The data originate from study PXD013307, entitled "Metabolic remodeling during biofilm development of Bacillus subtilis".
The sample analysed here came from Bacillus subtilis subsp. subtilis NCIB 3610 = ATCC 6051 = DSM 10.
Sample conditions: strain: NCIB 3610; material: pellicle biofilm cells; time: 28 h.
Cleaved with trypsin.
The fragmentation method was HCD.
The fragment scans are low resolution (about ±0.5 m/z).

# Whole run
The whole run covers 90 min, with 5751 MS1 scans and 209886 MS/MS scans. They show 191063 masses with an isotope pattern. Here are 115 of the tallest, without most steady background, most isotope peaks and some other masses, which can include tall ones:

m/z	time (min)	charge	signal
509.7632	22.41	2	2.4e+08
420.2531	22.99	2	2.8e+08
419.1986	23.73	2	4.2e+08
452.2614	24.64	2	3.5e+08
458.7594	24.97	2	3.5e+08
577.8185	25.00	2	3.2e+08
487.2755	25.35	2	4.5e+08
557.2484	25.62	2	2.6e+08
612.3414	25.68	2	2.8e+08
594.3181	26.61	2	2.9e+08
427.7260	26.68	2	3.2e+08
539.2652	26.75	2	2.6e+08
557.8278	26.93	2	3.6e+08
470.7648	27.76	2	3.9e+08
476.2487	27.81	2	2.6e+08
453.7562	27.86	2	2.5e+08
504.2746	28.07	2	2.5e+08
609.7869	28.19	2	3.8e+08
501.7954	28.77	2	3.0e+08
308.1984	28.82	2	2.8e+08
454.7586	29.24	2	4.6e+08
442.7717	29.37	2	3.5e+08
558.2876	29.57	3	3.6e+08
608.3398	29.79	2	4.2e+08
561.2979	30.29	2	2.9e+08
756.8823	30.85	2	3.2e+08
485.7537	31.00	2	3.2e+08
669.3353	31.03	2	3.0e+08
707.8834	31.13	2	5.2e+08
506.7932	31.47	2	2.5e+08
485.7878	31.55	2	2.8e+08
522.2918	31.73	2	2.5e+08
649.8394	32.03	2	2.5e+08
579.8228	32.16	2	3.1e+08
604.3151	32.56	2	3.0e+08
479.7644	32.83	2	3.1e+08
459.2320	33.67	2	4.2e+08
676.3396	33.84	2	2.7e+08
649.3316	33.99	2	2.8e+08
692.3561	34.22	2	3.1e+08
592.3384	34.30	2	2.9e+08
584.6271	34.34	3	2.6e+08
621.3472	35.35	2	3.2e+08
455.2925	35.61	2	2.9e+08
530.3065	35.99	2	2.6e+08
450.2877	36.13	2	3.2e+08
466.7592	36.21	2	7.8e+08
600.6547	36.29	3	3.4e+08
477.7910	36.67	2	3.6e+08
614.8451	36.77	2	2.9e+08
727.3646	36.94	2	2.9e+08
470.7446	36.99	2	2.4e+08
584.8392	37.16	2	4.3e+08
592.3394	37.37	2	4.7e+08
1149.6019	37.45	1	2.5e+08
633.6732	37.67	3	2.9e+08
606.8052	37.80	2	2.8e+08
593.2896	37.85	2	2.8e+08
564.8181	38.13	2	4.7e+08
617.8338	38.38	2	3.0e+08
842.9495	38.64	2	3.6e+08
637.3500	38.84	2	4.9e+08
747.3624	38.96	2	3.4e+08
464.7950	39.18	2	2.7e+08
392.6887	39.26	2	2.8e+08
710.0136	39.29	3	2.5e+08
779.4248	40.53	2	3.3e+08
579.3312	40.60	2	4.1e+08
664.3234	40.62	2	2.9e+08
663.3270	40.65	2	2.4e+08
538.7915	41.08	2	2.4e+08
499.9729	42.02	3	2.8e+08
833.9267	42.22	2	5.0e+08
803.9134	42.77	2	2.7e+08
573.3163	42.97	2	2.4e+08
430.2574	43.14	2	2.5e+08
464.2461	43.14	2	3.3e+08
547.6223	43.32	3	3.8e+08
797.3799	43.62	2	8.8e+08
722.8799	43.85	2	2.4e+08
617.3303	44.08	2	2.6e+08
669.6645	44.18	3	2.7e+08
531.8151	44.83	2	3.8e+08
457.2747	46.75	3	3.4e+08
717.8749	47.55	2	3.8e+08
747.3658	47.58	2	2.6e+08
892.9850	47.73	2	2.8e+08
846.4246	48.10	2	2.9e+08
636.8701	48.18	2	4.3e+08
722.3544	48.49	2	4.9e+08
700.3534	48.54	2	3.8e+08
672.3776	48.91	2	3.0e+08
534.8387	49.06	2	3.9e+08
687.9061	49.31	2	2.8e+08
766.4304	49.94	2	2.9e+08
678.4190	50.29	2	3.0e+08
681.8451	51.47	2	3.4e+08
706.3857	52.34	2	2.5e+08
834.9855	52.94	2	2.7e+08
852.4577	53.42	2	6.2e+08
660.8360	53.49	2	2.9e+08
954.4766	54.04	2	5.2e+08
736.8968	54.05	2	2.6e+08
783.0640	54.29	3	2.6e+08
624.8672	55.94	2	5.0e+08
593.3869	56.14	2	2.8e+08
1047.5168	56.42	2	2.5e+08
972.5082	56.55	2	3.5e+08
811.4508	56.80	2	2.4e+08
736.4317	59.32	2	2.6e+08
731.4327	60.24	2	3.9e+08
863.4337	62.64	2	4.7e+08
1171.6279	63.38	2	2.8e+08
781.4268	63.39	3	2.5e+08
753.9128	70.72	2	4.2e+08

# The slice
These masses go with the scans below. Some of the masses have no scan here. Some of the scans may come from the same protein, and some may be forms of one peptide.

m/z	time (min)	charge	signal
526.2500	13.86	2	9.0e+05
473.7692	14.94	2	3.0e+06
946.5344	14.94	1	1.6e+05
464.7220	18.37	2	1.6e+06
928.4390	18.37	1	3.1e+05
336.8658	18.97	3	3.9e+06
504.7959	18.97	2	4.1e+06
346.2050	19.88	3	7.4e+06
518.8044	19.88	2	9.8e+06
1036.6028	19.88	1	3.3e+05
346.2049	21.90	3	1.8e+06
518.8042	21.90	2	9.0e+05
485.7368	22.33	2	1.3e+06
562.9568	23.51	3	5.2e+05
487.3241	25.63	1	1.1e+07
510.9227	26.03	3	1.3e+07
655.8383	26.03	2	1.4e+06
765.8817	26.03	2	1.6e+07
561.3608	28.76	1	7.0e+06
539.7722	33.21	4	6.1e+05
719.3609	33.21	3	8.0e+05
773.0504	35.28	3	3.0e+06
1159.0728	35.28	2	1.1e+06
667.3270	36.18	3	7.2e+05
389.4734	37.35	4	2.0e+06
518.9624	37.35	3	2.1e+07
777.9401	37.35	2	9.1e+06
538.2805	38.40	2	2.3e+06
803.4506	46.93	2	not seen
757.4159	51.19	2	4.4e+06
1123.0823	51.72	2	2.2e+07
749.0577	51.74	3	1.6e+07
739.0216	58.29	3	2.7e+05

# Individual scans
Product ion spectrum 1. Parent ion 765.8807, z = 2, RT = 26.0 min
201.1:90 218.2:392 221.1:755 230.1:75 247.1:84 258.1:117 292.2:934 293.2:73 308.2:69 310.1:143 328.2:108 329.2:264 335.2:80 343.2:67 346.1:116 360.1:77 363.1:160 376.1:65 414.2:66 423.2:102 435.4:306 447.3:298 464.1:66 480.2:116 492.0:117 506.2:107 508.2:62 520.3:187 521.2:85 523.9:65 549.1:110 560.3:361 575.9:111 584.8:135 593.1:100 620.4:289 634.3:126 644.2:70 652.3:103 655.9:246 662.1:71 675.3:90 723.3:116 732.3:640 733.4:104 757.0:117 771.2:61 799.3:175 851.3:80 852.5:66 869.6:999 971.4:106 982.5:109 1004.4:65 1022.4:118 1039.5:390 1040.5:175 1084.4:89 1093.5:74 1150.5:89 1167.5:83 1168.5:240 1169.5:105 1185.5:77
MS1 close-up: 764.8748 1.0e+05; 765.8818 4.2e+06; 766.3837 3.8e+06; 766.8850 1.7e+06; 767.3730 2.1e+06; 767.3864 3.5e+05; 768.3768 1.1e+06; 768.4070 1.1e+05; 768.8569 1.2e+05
Candidate: GYAAEGIHGDLTQAK
Match confidence: secure, 99%
Alternative assignments: none close
Source protein: DEAD-box ATP-dependent RNA helicase CshA (cshA, P96614)
Marked peaks:
218.2,y2
346.1,y3
447.3,y4
560.3,y5
675.3,y6
732.3,y7
869.6,y8
435.4,y8(2+)
982.5,y9
1039.5,y10
520.3,y10(2+)
1168.5,y11
584.8,y11(2+)
620.4,y12(2+)
655.9,y13(2+)
221.1,b2
292.2,b3
363.1,b4
549.1,b6
662.1,b7
799.3,b8
971.4,b10
1084.4,b11
1185.5,b12
201.1,y2-17
328.2,y3-18
329.2,y3-17
851.3,y8-18
575.9,y11-18(2+)
644.2,b7-18
1167.5,b12-18
464.1,a5
634.3,a7
771.2,a8
492.0,b5 or y9(2+)
757.0,parent-18(2+)
733.4,y7 isotope
1040.5,y10 isotope
1169.5,y11 isotope

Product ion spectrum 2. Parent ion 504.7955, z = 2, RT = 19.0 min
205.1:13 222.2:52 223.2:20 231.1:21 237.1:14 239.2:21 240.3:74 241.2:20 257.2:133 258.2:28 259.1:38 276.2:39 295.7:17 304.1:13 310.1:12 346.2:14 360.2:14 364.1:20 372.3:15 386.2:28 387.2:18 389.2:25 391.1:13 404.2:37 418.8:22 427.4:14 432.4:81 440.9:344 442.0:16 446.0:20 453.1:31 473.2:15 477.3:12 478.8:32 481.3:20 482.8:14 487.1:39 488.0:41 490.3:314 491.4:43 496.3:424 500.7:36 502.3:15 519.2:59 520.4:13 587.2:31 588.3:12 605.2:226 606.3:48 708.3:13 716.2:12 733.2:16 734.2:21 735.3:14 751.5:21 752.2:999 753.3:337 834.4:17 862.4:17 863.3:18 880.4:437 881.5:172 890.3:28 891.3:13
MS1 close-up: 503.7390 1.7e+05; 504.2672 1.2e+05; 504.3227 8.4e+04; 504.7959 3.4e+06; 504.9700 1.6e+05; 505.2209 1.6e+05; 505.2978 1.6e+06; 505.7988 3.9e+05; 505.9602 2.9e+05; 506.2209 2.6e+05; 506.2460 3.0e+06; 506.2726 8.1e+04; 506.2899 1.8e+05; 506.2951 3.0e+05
Candidate: KKFDTLTR
Match confidence: secure, 99%
Alternative assignments: none close
Source protein: DEAD-box ATP-dependent RNA helicase CshA (cshA, P96614)
Marked peaks:
276.2,y2
389.2,y3
490.3,y4
605.2,y5
752.2,y6
880.4,y7
440.9,y7(2+)
257.2,b2
404.2,b3
519.2,b4
259.1,y2-17
587.2,y5-18
239.2,b2-18
240.3,b2-17
386.2,b3-18
491.4,y4 isotope
520.4,b4 isotope
606.3,y5 isotope
753.3,y6 isotope
881.5,y7 isotope

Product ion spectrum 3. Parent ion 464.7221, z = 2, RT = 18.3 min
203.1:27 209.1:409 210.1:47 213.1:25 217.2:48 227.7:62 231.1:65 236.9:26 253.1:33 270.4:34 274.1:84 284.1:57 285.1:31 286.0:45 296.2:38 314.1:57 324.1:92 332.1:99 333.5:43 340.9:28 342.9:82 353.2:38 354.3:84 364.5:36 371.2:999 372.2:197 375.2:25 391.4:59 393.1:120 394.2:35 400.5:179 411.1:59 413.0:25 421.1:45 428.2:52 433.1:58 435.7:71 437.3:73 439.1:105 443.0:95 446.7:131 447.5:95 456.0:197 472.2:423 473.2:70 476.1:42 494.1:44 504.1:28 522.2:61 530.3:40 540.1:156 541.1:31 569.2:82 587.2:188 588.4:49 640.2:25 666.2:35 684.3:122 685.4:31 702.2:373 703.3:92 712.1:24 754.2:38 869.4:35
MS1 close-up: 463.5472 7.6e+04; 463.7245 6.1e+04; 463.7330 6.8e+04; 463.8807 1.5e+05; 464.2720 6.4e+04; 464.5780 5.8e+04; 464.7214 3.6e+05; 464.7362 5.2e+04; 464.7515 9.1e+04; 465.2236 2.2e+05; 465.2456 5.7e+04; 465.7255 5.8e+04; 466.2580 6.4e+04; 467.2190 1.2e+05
Candidate: EPDDTPVR
Match confidence: secure, 99%
Alternative assignments: none close
Source protein: DEAD-box ATP-dependent RNA helicase CshA (cshA, P96614)
Marked peaks:
274.1,y2
371.2,y3
472.2,y4
587.2,y5
702.2,y6
754.2,b7
353.2,y3-18
569.2,y5-18
684.3,y6-18
209.1,b2-18
324.1,b3-18
439.1,b4-18
540.1,b5-18
314.1,a3
372.2,y3 isotope
473.2,y4 isotope
541.1,b5-18 isotope
588.4,y5 isotope
685.4,y6-18 isotope
703.3,y6 isotope

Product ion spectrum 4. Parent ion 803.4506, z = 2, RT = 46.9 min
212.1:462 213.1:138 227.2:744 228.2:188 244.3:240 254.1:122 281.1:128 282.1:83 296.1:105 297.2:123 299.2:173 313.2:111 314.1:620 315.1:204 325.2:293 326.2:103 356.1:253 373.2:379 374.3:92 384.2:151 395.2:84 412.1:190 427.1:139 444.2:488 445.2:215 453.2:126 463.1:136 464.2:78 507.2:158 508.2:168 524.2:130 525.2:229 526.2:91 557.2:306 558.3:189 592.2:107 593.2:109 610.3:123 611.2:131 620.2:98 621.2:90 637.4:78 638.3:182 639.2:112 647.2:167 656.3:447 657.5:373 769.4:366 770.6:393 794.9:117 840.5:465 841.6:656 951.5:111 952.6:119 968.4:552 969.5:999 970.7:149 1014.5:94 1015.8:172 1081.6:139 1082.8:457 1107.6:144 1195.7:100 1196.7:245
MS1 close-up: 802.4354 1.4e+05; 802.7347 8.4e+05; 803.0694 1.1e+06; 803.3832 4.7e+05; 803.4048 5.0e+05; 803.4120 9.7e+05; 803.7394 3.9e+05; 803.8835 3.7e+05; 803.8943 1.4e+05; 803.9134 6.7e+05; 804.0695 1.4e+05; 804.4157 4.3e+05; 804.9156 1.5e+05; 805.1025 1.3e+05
Candidate: PESPNIQAIVIAPTR
Match confidence: secure, 99%
Alternative assignments: none close
Source protein: DEAD-box ATP-dependent RNA helicase CshA (cshA, P96614)
Marked peaks:
373.2,y3
444.2,y4
557.2,y5
656.3,y6
769.4,y7
840.5,y8
968.4,y9
1081.6,y10
1195.7,y11
227.2,b2
314.1,b3
525.2,b5
638.3,b6
356.1,y3-17
427.1,y4-17
951.5,y9-17
296.1,b3-18
507.2,b5-18
508.2,b5-17
620.2,b6-18
610.3,a6
374.3,y3 isotope
526.2,b5 isotope

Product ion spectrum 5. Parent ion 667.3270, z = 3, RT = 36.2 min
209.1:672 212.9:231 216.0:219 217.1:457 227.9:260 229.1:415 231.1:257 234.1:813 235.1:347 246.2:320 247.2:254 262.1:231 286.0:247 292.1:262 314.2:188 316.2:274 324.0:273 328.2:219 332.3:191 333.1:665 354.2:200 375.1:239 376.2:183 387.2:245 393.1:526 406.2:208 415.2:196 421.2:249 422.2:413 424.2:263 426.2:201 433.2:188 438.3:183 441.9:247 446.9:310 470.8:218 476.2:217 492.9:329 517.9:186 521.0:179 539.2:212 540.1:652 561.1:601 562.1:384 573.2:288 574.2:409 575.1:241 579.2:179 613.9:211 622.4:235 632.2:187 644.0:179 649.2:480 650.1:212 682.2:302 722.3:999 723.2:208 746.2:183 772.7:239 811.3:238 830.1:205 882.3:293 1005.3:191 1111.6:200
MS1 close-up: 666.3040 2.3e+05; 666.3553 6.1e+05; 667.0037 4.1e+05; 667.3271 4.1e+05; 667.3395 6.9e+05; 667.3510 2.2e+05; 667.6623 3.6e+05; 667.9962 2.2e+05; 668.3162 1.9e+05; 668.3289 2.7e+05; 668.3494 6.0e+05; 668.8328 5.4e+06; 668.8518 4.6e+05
Candidate: EPDDTPVRLTDEAPMVSK
Match confidence: probable, 90%
Alternative assignments: none close
Source protein: DEAD-box ATP-dependent RNA helicase CshA (cshA, P96614)
Marked peaks:
234.1,y2
333.1,y3
561.1,y5
632.2,y6
722.3,y13(2+)
772.7,y14(2+)
830.1,y15(2+)
216.0,y2-18
324.0,b3-18
540.1,b5-18
314.2,a3

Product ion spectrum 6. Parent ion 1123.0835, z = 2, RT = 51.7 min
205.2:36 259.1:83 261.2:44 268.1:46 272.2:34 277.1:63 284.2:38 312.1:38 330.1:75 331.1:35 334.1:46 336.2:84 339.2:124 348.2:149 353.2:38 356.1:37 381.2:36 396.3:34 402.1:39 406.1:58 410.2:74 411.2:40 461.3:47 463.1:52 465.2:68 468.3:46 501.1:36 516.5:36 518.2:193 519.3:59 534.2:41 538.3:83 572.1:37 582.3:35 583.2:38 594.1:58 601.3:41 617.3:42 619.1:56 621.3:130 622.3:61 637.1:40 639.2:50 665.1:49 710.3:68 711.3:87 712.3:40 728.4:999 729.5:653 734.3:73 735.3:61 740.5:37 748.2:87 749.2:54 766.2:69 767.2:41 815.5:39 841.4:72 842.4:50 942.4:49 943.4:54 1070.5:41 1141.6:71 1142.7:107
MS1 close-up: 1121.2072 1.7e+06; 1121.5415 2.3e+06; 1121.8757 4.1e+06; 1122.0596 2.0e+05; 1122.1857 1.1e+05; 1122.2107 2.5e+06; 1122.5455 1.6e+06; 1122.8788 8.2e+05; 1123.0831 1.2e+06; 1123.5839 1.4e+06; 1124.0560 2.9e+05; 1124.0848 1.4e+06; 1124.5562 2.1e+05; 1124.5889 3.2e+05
Candidate: MGFEEATPIQAQTIPLGLSNK
Match confidence: secure, 99%
Alternative assignments: none close
Source protein: DEAD-box ATP-dependent RNA helicase CshA (cshA, P96614)
Marked peaks:
261.2,y2
348.2,y3
461.3,y4
518.2,y5
728.4,y7
841.4,y8
942.4,y9
1070.5,y10
1141.6,y11
336.2,b3
465.2,b4
594.1,b5
665.1,b6
766.2,b7
330.1,y3-18
501.1,y5-17
710.3,y7-18
711.3,y7-17
748.2,b7-18
637.1,a6
519.3,y5 isotope
712.3,y7-17 isotope
749.2,b7-18 isotope
767.2,b7 isotope
842.4,y8 isotope

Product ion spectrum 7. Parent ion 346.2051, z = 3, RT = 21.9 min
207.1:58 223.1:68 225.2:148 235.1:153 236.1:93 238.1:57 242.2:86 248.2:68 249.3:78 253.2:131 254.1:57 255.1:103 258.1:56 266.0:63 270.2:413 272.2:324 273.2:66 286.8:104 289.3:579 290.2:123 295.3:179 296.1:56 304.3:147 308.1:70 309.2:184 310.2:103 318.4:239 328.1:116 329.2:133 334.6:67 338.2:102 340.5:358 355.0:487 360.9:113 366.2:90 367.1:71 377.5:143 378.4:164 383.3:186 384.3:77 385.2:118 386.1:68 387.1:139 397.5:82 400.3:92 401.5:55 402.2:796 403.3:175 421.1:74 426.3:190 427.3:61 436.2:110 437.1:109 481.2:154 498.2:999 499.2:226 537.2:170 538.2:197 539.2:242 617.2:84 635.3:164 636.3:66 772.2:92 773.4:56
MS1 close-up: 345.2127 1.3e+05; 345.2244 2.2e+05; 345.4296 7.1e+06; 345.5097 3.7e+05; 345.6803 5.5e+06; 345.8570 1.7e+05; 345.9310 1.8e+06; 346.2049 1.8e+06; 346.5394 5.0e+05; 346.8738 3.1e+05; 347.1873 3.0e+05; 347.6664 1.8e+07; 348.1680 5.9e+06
Candidate: RLLDHINR
Match confidence: secure, 98%
Alternative assignments: none close
Source protein: DEAD-box ATP-dependent RNA helicase CshA (cshA, P96614)
Marked peaks:
289.3,y2
402.2,y3
539.2,y4
383.3,b3
498.2,b4
635.3,b5
318.4,b5(2+)
272.2,y2-17
385.2,y3-17
253.2,b2-17
242.2,a2
270.2,b2 or y4(2+)
340.5,parent-18(3+)
403.3,y3 isotope
499.2,b4 isotope

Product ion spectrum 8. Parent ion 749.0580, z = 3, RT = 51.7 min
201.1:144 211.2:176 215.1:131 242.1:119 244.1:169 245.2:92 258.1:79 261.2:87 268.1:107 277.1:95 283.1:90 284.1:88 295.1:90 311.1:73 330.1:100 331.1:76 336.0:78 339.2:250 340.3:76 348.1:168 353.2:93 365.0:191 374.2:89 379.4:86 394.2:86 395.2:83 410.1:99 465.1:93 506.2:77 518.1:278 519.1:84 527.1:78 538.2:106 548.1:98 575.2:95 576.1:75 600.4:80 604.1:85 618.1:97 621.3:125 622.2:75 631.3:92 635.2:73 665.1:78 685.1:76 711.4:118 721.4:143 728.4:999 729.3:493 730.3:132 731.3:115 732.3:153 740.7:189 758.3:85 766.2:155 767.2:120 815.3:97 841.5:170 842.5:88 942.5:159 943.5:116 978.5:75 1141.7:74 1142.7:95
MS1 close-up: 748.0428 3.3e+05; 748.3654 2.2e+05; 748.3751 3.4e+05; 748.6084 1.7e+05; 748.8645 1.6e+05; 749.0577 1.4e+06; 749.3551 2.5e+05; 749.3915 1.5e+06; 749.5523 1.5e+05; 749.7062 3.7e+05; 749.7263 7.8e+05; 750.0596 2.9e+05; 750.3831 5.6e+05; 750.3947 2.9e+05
The same neutral mass as scan 6, at another charge and at about the same time. The peaks in common include that scan's b7, y2, y3, y5, y7, y8, y9 and y11.
Candidate: MGFEEATPIQAQTIPLGLSNK
Match confidence: secure, 99%
Alternative assignments: none close
Source protein: DEAD-box ATP-dependent RNA helicase CshA (cshA, P96614)
Marked peaks:
261.2,y2
348.1,y3
518.1,y5
631.3,y6
728.4,y7
841.5,y8
942.5,y9
1141.7,y11
635.2,y12(2+)
740.7,y14(2+)
336.0,b3
465.1,b4
665.1,b6
766.2,b7
330.1,y3-18
519.1,y5 isotope
729.3,y7 isotope
842.5,y8 isotope
943.5,y9 isotope

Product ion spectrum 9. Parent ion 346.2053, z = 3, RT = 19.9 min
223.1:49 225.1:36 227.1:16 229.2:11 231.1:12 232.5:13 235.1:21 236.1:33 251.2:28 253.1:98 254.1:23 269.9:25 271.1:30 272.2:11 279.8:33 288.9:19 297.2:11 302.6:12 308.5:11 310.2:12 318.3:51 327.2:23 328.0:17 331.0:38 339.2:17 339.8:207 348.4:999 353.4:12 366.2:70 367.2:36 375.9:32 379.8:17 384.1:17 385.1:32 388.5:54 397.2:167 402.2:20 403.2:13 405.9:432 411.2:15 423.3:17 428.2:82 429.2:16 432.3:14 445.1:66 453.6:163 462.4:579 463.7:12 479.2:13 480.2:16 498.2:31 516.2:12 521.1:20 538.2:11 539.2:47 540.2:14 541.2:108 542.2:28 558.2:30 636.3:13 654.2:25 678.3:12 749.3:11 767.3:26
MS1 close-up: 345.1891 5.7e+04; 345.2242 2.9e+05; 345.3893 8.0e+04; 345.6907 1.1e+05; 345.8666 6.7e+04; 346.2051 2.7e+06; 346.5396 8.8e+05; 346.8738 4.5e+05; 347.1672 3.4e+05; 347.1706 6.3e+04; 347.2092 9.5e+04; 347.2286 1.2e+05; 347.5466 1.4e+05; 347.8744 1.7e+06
Candidate: LLDHINRR
Match confidence: secure, 99%
Alternative assignments: none close
Source protein: DEAD-box ATP-dependent RNA helicase CshA (cshA, P96614)
Marked peaks:
331.0,y2
445.1,y3
558.2,y4
348.4,y5(2+)
405.9,y6(2+)
462.4,y7(2+)
428.2,y3-17
541.2,y4-17
397.2,y6-17(2+) or y6-18(2+)
453.6,y7-17(2+) or y7-18(2+)
429.2,y3-17 isotope
542.2,y4-17 isotope

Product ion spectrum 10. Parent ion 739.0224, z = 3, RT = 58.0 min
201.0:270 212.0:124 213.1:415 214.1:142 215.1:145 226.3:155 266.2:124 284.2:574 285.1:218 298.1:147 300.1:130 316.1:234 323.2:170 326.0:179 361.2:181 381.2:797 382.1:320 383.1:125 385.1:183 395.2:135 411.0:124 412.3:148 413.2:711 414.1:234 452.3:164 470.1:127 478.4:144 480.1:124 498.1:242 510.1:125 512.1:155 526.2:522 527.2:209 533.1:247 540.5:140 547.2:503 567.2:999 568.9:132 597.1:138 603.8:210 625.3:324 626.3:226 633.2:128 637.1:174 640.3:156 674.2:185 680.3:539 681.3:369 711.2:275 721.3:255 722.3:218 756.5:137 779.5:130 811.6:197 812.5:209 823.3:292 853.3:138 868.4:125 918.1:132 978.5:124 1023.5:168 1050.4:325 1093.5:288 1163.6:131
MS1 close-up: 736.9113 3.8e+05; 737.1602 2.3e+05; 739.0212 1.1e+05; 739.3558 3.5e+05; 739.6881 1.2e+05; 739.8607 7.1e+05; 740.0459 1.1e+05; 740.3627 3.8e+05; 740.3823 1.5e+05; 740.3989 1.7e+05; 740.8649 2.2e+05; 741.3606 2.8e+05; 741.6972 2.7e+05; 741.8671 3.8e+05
Candidate: no peptide assigned

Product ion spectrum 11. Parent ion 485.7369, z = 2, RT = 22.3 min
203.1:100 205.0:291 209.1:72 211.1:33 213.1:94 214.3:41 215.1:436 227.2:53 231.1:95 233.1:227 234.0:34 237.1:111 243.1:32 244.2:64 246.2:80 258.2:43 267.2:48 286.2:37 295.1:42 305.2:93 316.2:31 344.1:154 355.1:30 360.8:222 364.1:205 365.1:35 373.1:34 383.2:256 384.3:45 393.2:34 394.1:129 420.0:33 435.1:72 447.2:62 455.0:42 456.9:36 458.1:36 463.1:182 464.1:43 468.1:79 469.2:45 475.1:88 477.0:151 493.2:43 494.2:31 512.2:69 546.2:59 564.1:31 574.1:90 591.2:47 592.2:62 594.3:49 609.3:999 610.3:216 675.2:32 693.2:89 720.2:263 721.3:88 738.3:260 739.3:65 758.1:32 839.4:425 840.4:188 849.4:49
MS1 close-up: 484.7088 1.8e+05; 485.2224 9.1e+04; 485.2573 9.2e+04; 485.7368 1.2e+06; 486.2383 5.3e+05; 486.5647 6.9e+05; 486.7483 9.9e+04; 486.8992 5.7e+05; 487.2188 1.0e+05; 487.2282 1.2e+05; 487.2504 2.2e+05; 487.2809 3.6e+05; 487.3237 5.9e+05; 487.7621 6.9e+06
Candidate: MTEPEHVK
Match confidence: secure, 99%
Alternative assignments: none close
Source protein: DEAD-box ATP-dependent RNA helicase CshA (cshA, P96614)
Marked peaks:
246.2,y2
383.2,y3
512.2,y4
609.3,y5
305.2,y5(2+)
738.3,y6
839.4,y7
233.1,b2
591.2,y5-18
215.1,b2-18
344.1,b3-18
205.0,a2
477.0,parent-18(2+)
384.3,y3 isotope
610.3,y5 isotope
739.3,y6 isotope
840.4,y7 isotope

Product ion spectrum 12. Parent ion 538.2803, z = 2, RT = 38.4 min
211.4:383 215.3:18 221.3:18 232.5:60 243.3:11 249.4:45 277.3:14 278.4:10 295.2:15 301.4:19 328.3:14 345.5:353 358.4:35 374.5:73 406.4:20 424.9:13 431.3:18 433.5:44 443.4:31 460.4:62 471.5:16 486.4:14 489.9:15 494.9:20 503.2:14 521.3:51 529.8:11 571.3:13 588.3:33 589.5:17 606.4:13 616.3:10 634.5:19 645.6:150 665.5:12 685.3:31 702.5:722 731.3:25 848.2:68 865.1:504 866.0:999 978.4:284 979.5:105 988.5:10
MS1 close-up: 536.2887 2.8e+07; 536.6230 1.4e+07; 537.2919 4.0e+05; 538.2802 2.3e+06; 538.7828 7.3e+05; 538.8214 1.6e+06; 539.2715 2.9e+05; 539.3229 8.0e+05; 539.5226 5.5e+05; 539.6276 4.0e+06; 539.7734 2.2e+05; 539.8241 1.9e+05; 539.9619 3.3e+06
Candidate: PIYGGQDIGR
Match confidence: secure, 99%
Alternative assignments: none close
Source protein: DEAD-box ATP-dependent RNA helicase CshA (cshA, P96614)
Marked peaks:
232.5,y2
345.5,y3
460.4,y4
588.3,y5
645.6,y6
702.5,y7
433.5,y8(2+)
978.4,y9
211.4,b2
374.5,b3
731.3,b7
443.4,y4-17
589.5,y5 isotope
979.5,y9 isotope

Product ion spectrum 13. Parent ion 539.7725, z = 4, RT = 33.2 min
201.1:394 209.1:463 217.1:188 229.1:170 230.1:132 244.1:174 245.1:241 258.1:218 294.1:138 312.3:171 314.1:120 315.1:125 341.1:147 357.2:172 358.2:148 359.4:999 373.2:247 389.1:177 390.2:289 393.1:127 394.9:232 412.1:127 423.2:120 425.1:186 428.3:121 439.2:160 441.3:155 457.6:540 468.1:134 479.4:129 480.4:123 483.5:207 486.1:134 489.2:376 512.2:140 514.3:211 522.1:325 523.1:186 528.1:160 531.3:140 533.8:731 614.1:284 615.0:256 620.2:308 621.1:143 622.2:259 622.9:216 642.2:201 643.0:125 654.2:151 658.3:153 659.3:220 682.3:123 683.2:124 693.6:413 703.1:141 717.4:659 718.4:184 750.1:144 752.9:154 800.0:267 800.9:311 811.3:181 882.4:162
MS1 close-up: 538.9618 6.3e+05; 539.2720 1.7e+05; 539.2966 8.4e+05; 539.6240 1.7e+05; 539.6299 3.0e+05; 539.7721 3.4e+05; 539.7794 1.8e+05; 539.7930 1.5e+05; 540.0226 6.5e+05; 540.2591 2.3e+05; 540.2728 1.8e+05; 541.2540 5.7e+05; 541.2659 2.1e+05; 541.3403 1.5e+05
Against scan 5, this peptide measures about 156.10 Da heavier. Moved by the same mass, divided by the ion's charge: scan 5's y2 to 390.2 (y3 here), y3 to 489.2 (y4 here), y5 to 717.4 (y6 here), y13(2+) to 800.0 (y14(2+) here).
Candidate: EPDDTPVRLTDEAPMVSKR
Match confidence: secure, 99%
Alternative assignments: none close
Source protein: DEAD-box ATP-dependent RNA helicase CshA (cshA, P96614)
Marked peaks:
390.2,y3
489.2,y4
717.4,y6
359.4,y6(2+)
394.9,y7(2+)
800.0,y14(2+)
533.8,y14(3+)
512.2,b9(2+)
209.1,b2-18
314.1,a3
882.4,a8
620.2,y5 or b11(2+)
718.4,y6 isotope

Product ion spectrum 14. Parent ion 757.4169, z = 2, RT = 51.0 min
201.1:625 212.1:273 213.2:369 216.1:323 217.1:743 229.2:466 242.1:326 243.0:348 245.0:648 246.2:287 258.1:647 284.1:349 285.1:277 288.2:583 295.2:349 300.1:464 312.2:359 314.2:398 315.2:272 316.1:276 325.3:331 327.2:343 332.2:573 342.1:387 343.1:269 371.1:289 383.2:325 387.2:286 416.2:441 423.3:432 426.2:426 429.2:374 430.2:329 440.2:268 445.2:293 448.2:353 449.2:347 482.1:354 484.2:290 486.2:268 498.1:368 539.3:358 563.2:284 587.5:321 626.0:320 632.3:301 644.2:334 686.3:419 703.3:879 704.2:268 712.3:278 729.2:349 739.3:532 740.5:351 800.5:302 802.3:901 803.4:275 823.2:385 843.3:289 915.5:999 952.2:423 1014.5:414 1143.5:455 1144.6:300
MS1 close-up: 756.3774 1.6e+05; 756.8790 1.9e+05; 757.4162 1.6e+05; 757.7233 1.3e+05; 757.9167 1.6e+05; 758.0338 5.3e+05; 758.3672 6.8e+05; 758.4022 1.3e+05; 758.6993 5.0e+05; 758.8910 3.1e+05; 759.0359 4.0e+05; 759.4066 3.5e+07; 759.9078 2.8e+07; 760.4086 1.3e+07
Candidate: EGAIEVLVATDVAAR
Match confidence: secure, 99%
Alternative assignments: none close
Source protein: DEAD-box ATP-dependent RNA helicase CshA (cshA, P96614)
Marked peaks:
416.2,y4
632.3,y6
703.3,y7
802.3,y8
915.5,y9
1014.5,y10
1143.5,y11
258.1,b3
371.1,b4
712.3,b7
563.2,y11-18(2+)
704.2,y7 isotope
803.4,y8 isotope
1144.6,y11 isotope

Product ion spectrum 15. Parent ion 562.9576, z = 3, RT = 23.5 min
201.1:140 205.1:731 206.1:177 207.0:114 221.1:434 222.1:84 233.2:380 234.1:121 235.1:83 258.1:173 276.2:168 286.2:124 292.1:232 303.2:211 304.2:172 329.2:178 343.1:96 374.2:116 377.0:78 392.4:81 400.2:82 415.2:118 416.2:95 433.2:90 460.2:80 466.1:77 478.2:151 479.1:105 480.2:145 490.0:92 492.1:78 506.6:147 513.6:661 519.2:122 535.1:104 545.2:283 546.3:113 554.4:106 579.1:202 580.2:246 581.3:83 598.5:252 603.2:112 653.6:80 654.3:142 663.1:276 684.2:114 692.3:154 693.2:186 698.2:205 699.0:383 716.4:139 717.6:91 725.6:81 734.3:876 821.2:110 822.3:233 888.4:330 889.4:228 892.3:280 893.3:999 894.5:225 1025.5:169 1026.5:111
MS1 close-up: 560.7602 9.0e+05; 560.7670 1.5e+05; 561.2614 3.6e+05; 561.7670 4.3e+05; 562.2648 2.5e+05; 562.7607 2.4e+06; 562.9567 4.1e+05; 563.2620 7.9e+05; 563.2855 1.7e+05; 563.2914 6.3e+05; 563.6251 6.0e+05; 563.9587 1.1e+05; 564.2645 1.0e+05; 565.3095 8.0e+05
Compared with scan 1, the neutral mass is about 156.10 Da heavier. The peaks in common include scan 1's b2 and b3. Shifted by that mass: scan 1's y2 to 374.2 (y3 here), y4 to 603.2 (y5 here), y5 to 716.4 (y6 here), y7 to 888.4 (y8 here), y8 to 1025.5 (y9 here).
Candidate: GYAAEGIHGDLTQAKR
Match confidence: secure, 99%
Alternative assignments: none close
Source protein: DEAD-box ATP-dependent RNA helicase CshA (cshA, P96614)
Marked peaks:
303.2,y2
374.2,y3
603.2,y5
716.4,y6
888.4,y8
1025.5,y9
513.6,y9(2+)
598.5,y11(2+)
663.1,y12(2+)
466.1,y13(3+)
734.3,y14(2+)
221.1,b2
292.1,b3
492.1,b5
400.2,b8(2+)
286.2,y2-17
889.4,y8 isotope
1026.5,y9 isotope

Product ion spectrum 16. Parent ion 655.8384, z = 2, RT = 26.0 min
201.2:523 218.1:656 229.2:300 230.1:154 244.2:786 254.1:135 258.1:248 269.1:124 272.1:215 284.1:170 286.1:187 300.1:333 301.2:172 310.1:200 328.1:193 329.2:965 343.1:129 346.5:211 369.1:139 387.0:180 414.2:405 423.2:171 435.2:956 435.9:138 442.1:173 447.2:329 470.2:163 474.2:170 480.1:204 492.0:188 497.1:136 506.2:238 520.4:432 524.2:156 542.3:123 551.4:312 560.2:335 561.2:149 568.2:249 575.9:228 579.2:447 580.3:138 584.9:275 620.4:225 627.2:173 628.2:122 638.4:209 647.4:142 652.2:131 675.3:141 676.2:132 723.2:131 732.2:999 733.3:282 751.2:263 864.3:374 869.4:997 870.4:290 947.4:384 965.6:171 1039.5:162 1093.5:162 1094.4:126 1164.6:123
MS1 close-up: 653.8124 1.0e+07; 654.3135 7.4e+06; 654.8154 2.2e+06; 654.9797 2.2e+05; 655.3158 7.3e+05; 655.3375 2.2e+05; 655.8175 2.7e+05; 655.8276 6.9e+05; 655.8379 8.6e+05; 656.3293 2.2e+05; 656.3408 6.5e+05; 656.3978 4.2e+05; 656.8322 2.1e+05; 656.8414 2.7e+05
Compared with scan 1, this peptide measures about 220.08 Da lighter. The two peak together, so the shorter may have broken off the longer in the ion source. The peaks in common include scan 1's y6, y7, y8, y8(2+), y10, y10(2+), y11(2+) and y12(2+). Moved by the same mass: that scan's b6 to 329.2 (b4 here), b7 to 442.1 (b5 here), b8 to 579.2 (b6 here), b10 to 751.2 (b8 here), b11 to 864.3 (b9 here).
Candidate: AAEGIHGDLTQAK
Match confidence: secure, 99%
Alternative assignments: none close
Source protein: DEAD-box ATP-dependent RNA helicase CshA (cshA, P96614)
Marked peaks:
218.1,y2
447.2,y4
560.2,y5
675.3,y6
732.2,y7
869.4,y8
435.2,y8(2+)
1039.5,y10
520.4,y10(2+)
584.9,y11(2+)
620.4,y12(2+)
272.1,b3
329.2,b4
442.1,b5
579.2,b6
751.2,b8
864.3,b9
1093.5,b11
1164.6,b12
328.1,y3-18
542.3,y5-18
254.1,b3-18
947.4,b10-18
244.2,a3
580.3,b6 isotope
870.4,y8 isotope
1094.4,b11 isotope

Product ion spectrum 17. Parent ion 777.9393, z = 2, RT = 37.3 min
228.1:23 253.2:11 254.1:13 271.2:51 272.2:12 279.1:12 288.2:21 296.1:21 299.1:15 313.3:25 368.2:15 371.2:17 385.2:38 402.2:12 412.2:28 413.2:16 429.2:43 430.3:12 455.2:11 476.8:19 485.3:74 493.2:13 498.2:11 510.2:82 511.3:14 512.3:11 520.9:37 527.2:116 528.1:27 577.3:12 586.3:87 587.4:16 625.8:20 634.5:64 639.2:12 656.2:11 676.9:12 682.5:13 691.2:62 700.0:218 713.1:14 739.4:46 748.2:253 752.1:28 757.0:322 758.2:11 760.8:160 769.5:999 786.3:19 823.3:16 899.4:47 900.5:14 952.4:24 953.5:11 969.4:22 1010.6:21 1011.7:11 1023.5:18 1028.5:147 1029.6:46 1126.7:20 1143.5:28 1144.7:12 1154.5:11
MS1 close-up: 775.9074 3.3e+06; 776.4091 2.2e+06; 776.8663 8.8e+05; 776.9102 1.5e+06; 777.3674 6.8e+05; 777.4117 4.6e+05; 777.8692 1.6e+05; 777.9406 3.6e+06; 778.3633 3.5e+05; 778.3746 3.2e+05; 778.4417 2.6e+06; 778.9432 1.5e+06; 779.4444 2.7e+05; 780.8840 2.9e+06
Candidate: RRVDELAEALNLR
Match confidence: secure, 99%
Alternative assignments: none close
Source protein: DEAD-box ATP-dependent RNA helicase CshA (cshA, P96614)
Marked peaks:
288.2,y2
586.3,y5
899.4,y8
1028.5,y9
1143.5,y10
700.0,y12(2+)
313.3,b2
412.2,b3
527.2,b4
969.4,b8
485.3,b8(2+)
271.2,y2-17
1010.6,y9-18
296.1,b2-17
510.2,b4-17
952.4,b8-17
511.3,b4-17 isotope
528.1,b4 isotope
587.4,y5 isotope
900.5,y8 isotope
953.5,b8-17 isotope
1011.7,y9-18 isotope
1029.6,y9 isotope
1144.7,y10 isotope

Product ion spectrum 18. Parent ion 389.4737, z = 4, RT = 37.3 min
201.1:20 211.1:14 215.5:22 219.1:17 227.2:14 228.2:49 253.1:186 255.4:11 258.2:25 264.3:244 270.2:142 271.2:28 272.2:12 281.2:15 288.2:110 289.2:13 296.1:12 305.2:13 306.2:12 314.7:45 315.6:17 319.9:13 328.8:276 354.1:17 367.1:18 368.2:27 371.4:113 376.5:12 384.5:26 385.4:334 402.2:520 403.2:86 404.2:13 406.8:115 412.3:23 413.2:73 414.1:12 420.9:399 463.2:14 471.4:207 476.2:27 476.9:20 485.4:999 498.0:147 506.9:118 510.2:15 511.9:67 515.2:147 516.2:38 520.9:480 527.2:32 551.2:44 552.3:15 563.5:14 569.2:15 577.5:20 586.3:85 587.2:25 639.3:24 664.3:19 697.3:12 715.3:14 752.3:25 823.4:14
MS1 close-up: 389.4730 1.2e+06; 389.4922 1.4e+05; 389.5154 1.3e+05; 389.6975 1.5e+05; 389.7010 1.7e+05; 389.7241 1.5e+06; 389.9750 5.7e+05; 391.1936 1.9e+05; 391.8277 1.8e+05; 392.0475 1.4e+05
The same neutral mass as scan 17, in a different charge state and at about the same time. Shared peaks include that scan's b3, b4, b8(2+), y2 and y5.
Candidate: RRVDELAEALNLR
Match confidence: secure, 99%
Alternative assignments: none close
Source protein: DEAD-box ATP-dependent RNA helicase CshA (cshA, P96614)
Marked peaks:
288.2,y2
402.2,y3
515.2,y4
258.2,y4(2+)
586.3,y5
412.3,b3
527.2,b4
264.3,b4(2+)
328.8,b5(2+)
420.9,b7(2+)
485.4,b8(2+)
520.9,b9(2+)
270.2,y2-18
639.3,b5-17
752.3,b6-17
476.2,b8-18(2+)
511.9,b9-18(2+)
403.2,y3 isotope
516.2,y4 isotope
587.2,y5 isotope

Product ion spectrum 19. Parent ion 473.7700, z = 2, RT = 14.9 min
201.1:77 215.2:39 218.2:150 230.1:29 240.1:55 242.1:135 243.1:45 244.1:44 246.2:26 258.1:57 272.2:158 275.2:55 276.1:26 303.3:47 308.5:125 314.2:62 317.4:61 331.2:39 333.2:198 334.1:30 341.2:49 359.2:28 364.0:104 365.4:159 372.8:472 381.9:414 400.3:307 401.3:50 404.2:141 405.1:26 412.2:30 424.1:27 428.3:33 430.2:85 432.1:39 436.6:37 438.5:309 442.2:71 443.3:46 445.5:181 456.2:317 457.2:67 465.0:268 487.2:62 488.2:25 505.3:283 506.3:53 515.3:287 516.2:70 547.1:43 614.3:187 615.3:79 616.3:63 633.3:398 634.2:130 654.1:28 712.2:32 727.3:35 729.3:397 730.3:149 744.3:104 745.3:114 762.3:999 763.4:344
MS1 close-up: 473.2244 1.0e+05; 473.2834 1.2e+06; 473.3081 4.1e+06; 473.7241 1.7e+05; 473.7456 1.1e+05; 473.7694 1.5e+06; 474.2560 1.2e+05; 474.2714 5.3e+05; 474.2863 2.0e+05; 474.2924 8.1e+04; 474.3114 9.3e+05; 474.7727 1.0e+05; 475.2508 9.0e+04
Candidate: AIEQTTKR
Match confidence: secure, 99%
Alternative assignments: none close
Source protein: DEAD-box ATP-dependent RNA helicase CshA (cshA, P96614)
Marked peaks:
303.3,y2
404.2,y3
505.3,y4
633.3,y5
762.3,y6
381.9,y6(2+)
438.5,y7(2+)
314.2,b3
442.2,b4
487.2,y4-18
745.3,y6-17
424.1,b4-18
744.3,y6-18 or a7
465.0,parent-18(2+)
405.1,y3 isotope
506.3,y4 isotope
634.2,y5 isotope
763.4,y6 isotope

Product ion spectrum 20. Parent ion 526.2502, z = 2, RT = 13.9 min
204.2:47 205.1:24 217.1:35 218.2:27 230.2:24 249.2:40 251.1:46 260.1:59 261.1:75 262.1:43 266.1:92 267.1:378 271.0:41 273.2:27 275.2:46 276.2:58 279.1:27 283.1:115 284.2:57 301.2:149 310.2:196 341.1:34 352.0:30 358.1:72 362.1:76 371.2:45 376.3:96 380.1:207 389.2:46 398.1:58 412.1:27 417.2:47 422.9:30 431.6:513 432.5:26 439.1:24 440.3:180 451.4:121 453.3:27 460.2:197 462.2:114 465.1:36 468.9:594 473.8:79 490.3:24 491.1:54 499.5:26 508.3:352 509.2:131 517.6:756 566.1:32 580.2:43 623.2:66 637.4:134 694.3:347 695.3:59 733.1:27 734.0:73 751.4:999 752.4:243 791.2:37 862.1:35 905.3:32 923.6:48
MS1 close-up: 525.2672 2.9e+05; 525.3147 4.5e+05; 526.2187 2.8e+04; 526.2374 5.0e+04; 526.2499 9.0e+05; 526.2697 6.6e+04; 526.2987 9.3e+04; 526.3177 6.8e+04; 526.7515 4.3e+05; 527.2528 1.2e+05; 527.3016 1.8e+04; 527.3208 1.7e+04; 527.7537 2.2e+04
Candidate: DGQGGGYRGGK
Match confidence: secure, 99%
Alternative assignments: none close
Source protein: DEAD-box ATP-dependent RNA helicase CshA (cshA, P96614)
Marked peaks:
204.2,y2
261.1,y3
417.2,y4
580.2,y5
637.4,y6
694.3,y7
751.4,y8
376.3,y8(2+)
440.3,y9(2+)
468.9,y10(2+)
301.2,b3
358.1,b4
791.2,b8
905.3,b10
283.1,b3-18
341.1,b4-17
398.1,b5-17
273.2,a3
517.6,parent-18(2+)
695.3,y7 isotope
752.4,y8 isotope

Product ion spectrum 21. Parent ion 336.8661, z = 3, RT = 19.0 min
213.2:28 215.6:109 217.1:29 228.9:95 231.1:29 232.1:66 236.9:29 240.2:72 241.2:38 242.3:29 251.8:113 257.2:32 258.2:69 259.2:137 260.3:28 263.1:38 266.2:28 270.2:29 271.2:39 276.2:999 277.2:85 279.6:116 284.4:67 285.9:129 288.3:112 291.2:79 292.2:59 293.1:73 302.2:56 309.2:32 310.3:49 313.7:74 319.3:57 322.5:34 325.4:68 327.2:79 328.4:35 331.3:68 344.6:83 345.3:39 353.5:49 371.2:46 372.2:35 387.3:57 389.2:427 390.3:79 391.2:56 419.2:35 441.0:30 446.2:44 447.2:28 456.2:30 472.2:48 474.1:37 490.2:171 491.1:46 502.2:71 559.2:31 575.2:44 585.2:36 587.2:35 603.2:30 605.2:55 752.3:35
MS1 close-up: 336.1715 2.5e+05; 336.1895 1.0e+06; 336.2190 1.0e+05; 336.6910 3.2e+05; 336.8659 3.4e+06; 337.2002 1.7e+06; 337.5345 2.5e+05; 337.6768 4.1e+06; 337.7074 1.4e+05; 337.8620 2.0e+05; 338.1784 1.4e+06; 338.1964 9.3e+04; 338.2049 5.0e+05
The same neutral mass as scan 2, in a different charge state and at about the same time. Recurring here: scan 2's b2, y2, y3, y4 and y6.
Candidate: KKFDTLTR
Match confidence: secure, 99%
Alternative assignments: none close
Source protein: DEAD-box ATP-dependent RNA helicase CshA (cshA, P96614)
Marked peaks:
276.2,y2
389.2,y3
490.2,y4
752.3,y6
257.2,b2
259.2,y2-17
288.3,y7-18(3+)
390.3,y3 isotope
491.1,y4 isotope

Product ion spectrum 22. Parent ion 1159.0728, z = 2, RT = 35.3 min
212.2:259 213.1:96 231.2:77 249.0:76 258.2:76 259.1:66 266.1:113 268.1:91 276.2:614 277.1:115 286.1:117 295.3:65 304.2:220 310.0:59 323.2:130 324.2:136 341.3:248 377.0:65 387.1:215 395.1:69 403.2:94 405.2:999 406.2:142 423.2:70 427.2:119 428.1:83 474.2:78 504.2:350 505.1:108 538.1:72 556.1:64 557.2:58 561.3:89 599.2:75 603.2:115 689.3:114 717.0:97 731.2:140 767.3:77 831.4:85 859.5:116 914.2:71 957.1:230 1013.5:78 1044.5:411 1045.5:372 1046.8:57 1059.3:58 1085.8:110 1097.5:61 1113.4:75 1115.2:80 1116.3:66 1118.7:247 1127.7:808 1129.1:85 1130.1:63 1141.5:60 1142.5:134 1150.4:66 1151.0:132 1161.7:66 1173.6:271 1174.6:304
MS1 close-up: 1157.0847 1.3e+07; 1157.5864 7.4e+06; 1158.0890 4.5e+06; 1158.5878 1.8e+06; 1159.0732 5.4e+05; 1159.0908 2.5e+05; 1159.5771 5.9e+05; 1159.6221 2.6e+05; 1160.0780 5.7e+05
Candidate: M(ox)KEPTLDEALEGQQQVTVER
Match confidence: secure, 99%
Alternative assignments: none close
Source protein: DEAD-box ATP-dependent RNA helicase CshA (cshA, P96614)
Marked peaks:
304.2,y2
403.2,y3
504.2,y4
731.2,y6
859.5,y7
1044.5,y9
1173.6,y10
957.1,y17(2+)
1085.8,y19(2+)
276.2,b2
405.2,b3
831.4,b7
286.1,y2-18
258.2,b2-18
387.1,b3-18
1013.5,b9-18
377.0,a3
474.2,a4
603.2,b5 or y5
406.2,b3 isotope
505.1,y4 isotope

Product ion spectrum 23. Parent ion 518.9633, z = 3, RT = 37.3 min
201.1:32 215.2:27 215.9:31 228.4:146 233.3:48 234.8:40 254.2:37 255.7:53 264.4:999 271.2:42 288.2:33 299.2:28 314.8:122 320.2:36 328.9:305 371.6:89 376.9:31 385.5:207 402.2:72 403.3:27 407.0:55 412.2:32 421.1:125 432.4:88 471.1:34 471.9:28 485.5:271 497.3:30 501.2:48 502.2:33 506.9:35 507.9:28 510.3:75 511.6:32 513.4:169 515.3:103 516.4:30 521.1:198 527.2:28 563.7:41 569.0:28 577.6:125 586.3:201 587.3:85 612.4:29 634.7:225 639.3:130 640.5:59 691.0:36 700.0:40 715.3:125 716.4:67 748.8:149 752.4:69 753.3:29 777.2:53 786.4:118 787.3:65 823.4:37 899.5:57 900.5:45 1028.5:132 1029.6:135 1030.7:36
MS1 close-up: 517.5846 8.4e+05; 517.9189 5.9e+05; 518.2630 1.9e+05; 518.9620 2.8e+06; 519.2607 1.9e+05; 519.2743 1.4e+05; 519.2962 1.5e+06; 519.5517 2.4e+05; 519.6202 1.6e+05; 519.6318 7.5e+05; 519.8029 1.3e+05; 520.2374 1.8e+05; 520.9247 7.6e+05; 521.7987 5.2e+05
The same neutral mass as scan 18, in a different charge state and at about the same time. Shared peaks include scan 18's b5(2+), b7(2+), b8(2+), b9(2+), y2, y3, y4 and y5.
Candidate: RRVDELAEALNLR
Match confidence: secure, 99%
Alternative assignments: none close
Source protein: DEAD-box ATP-dependent RNA helicase CshA (cshA, P96614)
Marked peaks:
288.2,y2
402.2,y3
515.3,y4
586.3,y5
715.3,y6
786.4,y7
899.5,y8
1028.5,y9
700.0,y12(2+)
412.2,b3
527.2,b4
264.4,b4(2+)
328.9,b5(2+)
421.1,b7(2+)
485.5,b8(2+)
521.1,b9(2+)
577.6,b10(2+)
634.7,b11(2+)
497.3,y4-18
639.3,b5-17
752.4,b6-17
823.4,b7-17
385.5,b6(2+) or b10(3+)
403.3,y3 isotope
516.4,y4 isotope
587.3,y5 isotope
640.5,b5-17 isotope
716.4,y6 isotope
753.3,b6-17 isotope
787.3,y7 isotope

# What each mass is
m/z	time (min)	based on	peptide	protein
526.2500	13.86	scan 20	DGQGGGYRGGK	cshA
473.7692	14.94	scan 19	AIEQTTKR	cshA
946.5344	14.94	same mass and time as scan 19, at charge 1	AIEQTTKR	cshA
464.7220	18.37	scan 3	EPDDTPVR	cshA
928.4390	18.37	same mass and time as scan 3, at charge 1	EPDDTPVR	cshA
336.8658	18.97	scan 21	KKFDTLTR	cshA
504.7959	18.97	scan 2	KKFDTLTR	cshA
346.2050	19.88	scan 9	LLDHINRR	cshA
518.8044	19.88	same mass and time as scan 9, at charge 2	LLDHINRR	cshA
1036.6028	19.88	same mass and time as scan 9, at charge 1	LLDHINRR	cshA
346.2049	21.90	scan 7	RLLDHINR	cshA
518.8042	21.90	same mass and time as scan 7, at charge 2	RLLDHINR	cshA
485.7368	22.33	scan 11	MTEPEHVK	cshA
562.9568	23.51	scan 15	GYAAEGIHGDLTQAKR	cshA
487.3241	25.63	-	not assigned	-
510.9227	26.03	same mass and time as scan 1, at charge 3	GYAAEGIHGDLTQAK	cshA
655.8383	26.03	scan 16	AAEGIHGDLTQAK	cshA
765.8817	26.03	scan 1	GYAAEGIHGDLTQAK	cshA
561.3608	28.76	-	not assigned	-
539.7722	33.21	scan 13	EPDDTPVRLTDEAPMVSKR	cshA
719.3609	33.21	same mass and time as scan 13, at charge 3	EPDDTPVRLTDEAPMVSKR	cshA
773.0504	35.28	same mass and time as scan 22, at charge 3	M(ox)KEPTLDEALEGQQQVTVER	cshA
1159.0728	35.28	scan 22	M(ox)KEPTLDEALEGQQQVTVER	cshA
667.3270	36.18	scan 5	EPDDTPVRLTDEAPMVSK	cshA
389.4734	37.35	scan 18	RRVDELAEALNLR	cshA
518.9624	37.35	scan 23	RRVDELAEALNLR	cshA
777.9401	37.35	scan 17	RRVDELAEALNLR	cshA
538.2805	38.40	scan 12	PIYGGQDIGR	cshA
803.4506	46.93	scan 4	PESPNIQAIVIAPTR	cshA
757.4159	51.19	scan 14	EGAIEVLVATDVAAR	cshA
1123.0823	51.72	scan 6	MGFEEATPIQAQTIPLGLSNK	cshA
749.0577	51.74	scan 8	MGFEEATPIQAQTIPLGLSNK	cshA
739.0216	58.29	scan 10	not assigned	-

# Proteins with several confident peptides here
- Scans 1, 2, 3, 4, 5, 6, 7, 8, 9, 11, 12, 13, 14, 15, 16, 17, 18, 19, 20, 21, 22 and 23: 18 peptides of DEAD-box ATP-dependent RNA helicase CshA (cshA, P96614). These scans cover residues 21-41, 67-81, 104-113, 131-139, 198-205, 227-234, 252-280, 289-303, 355-362, 367-386, 426-444 and 455-465 of its 494 residues.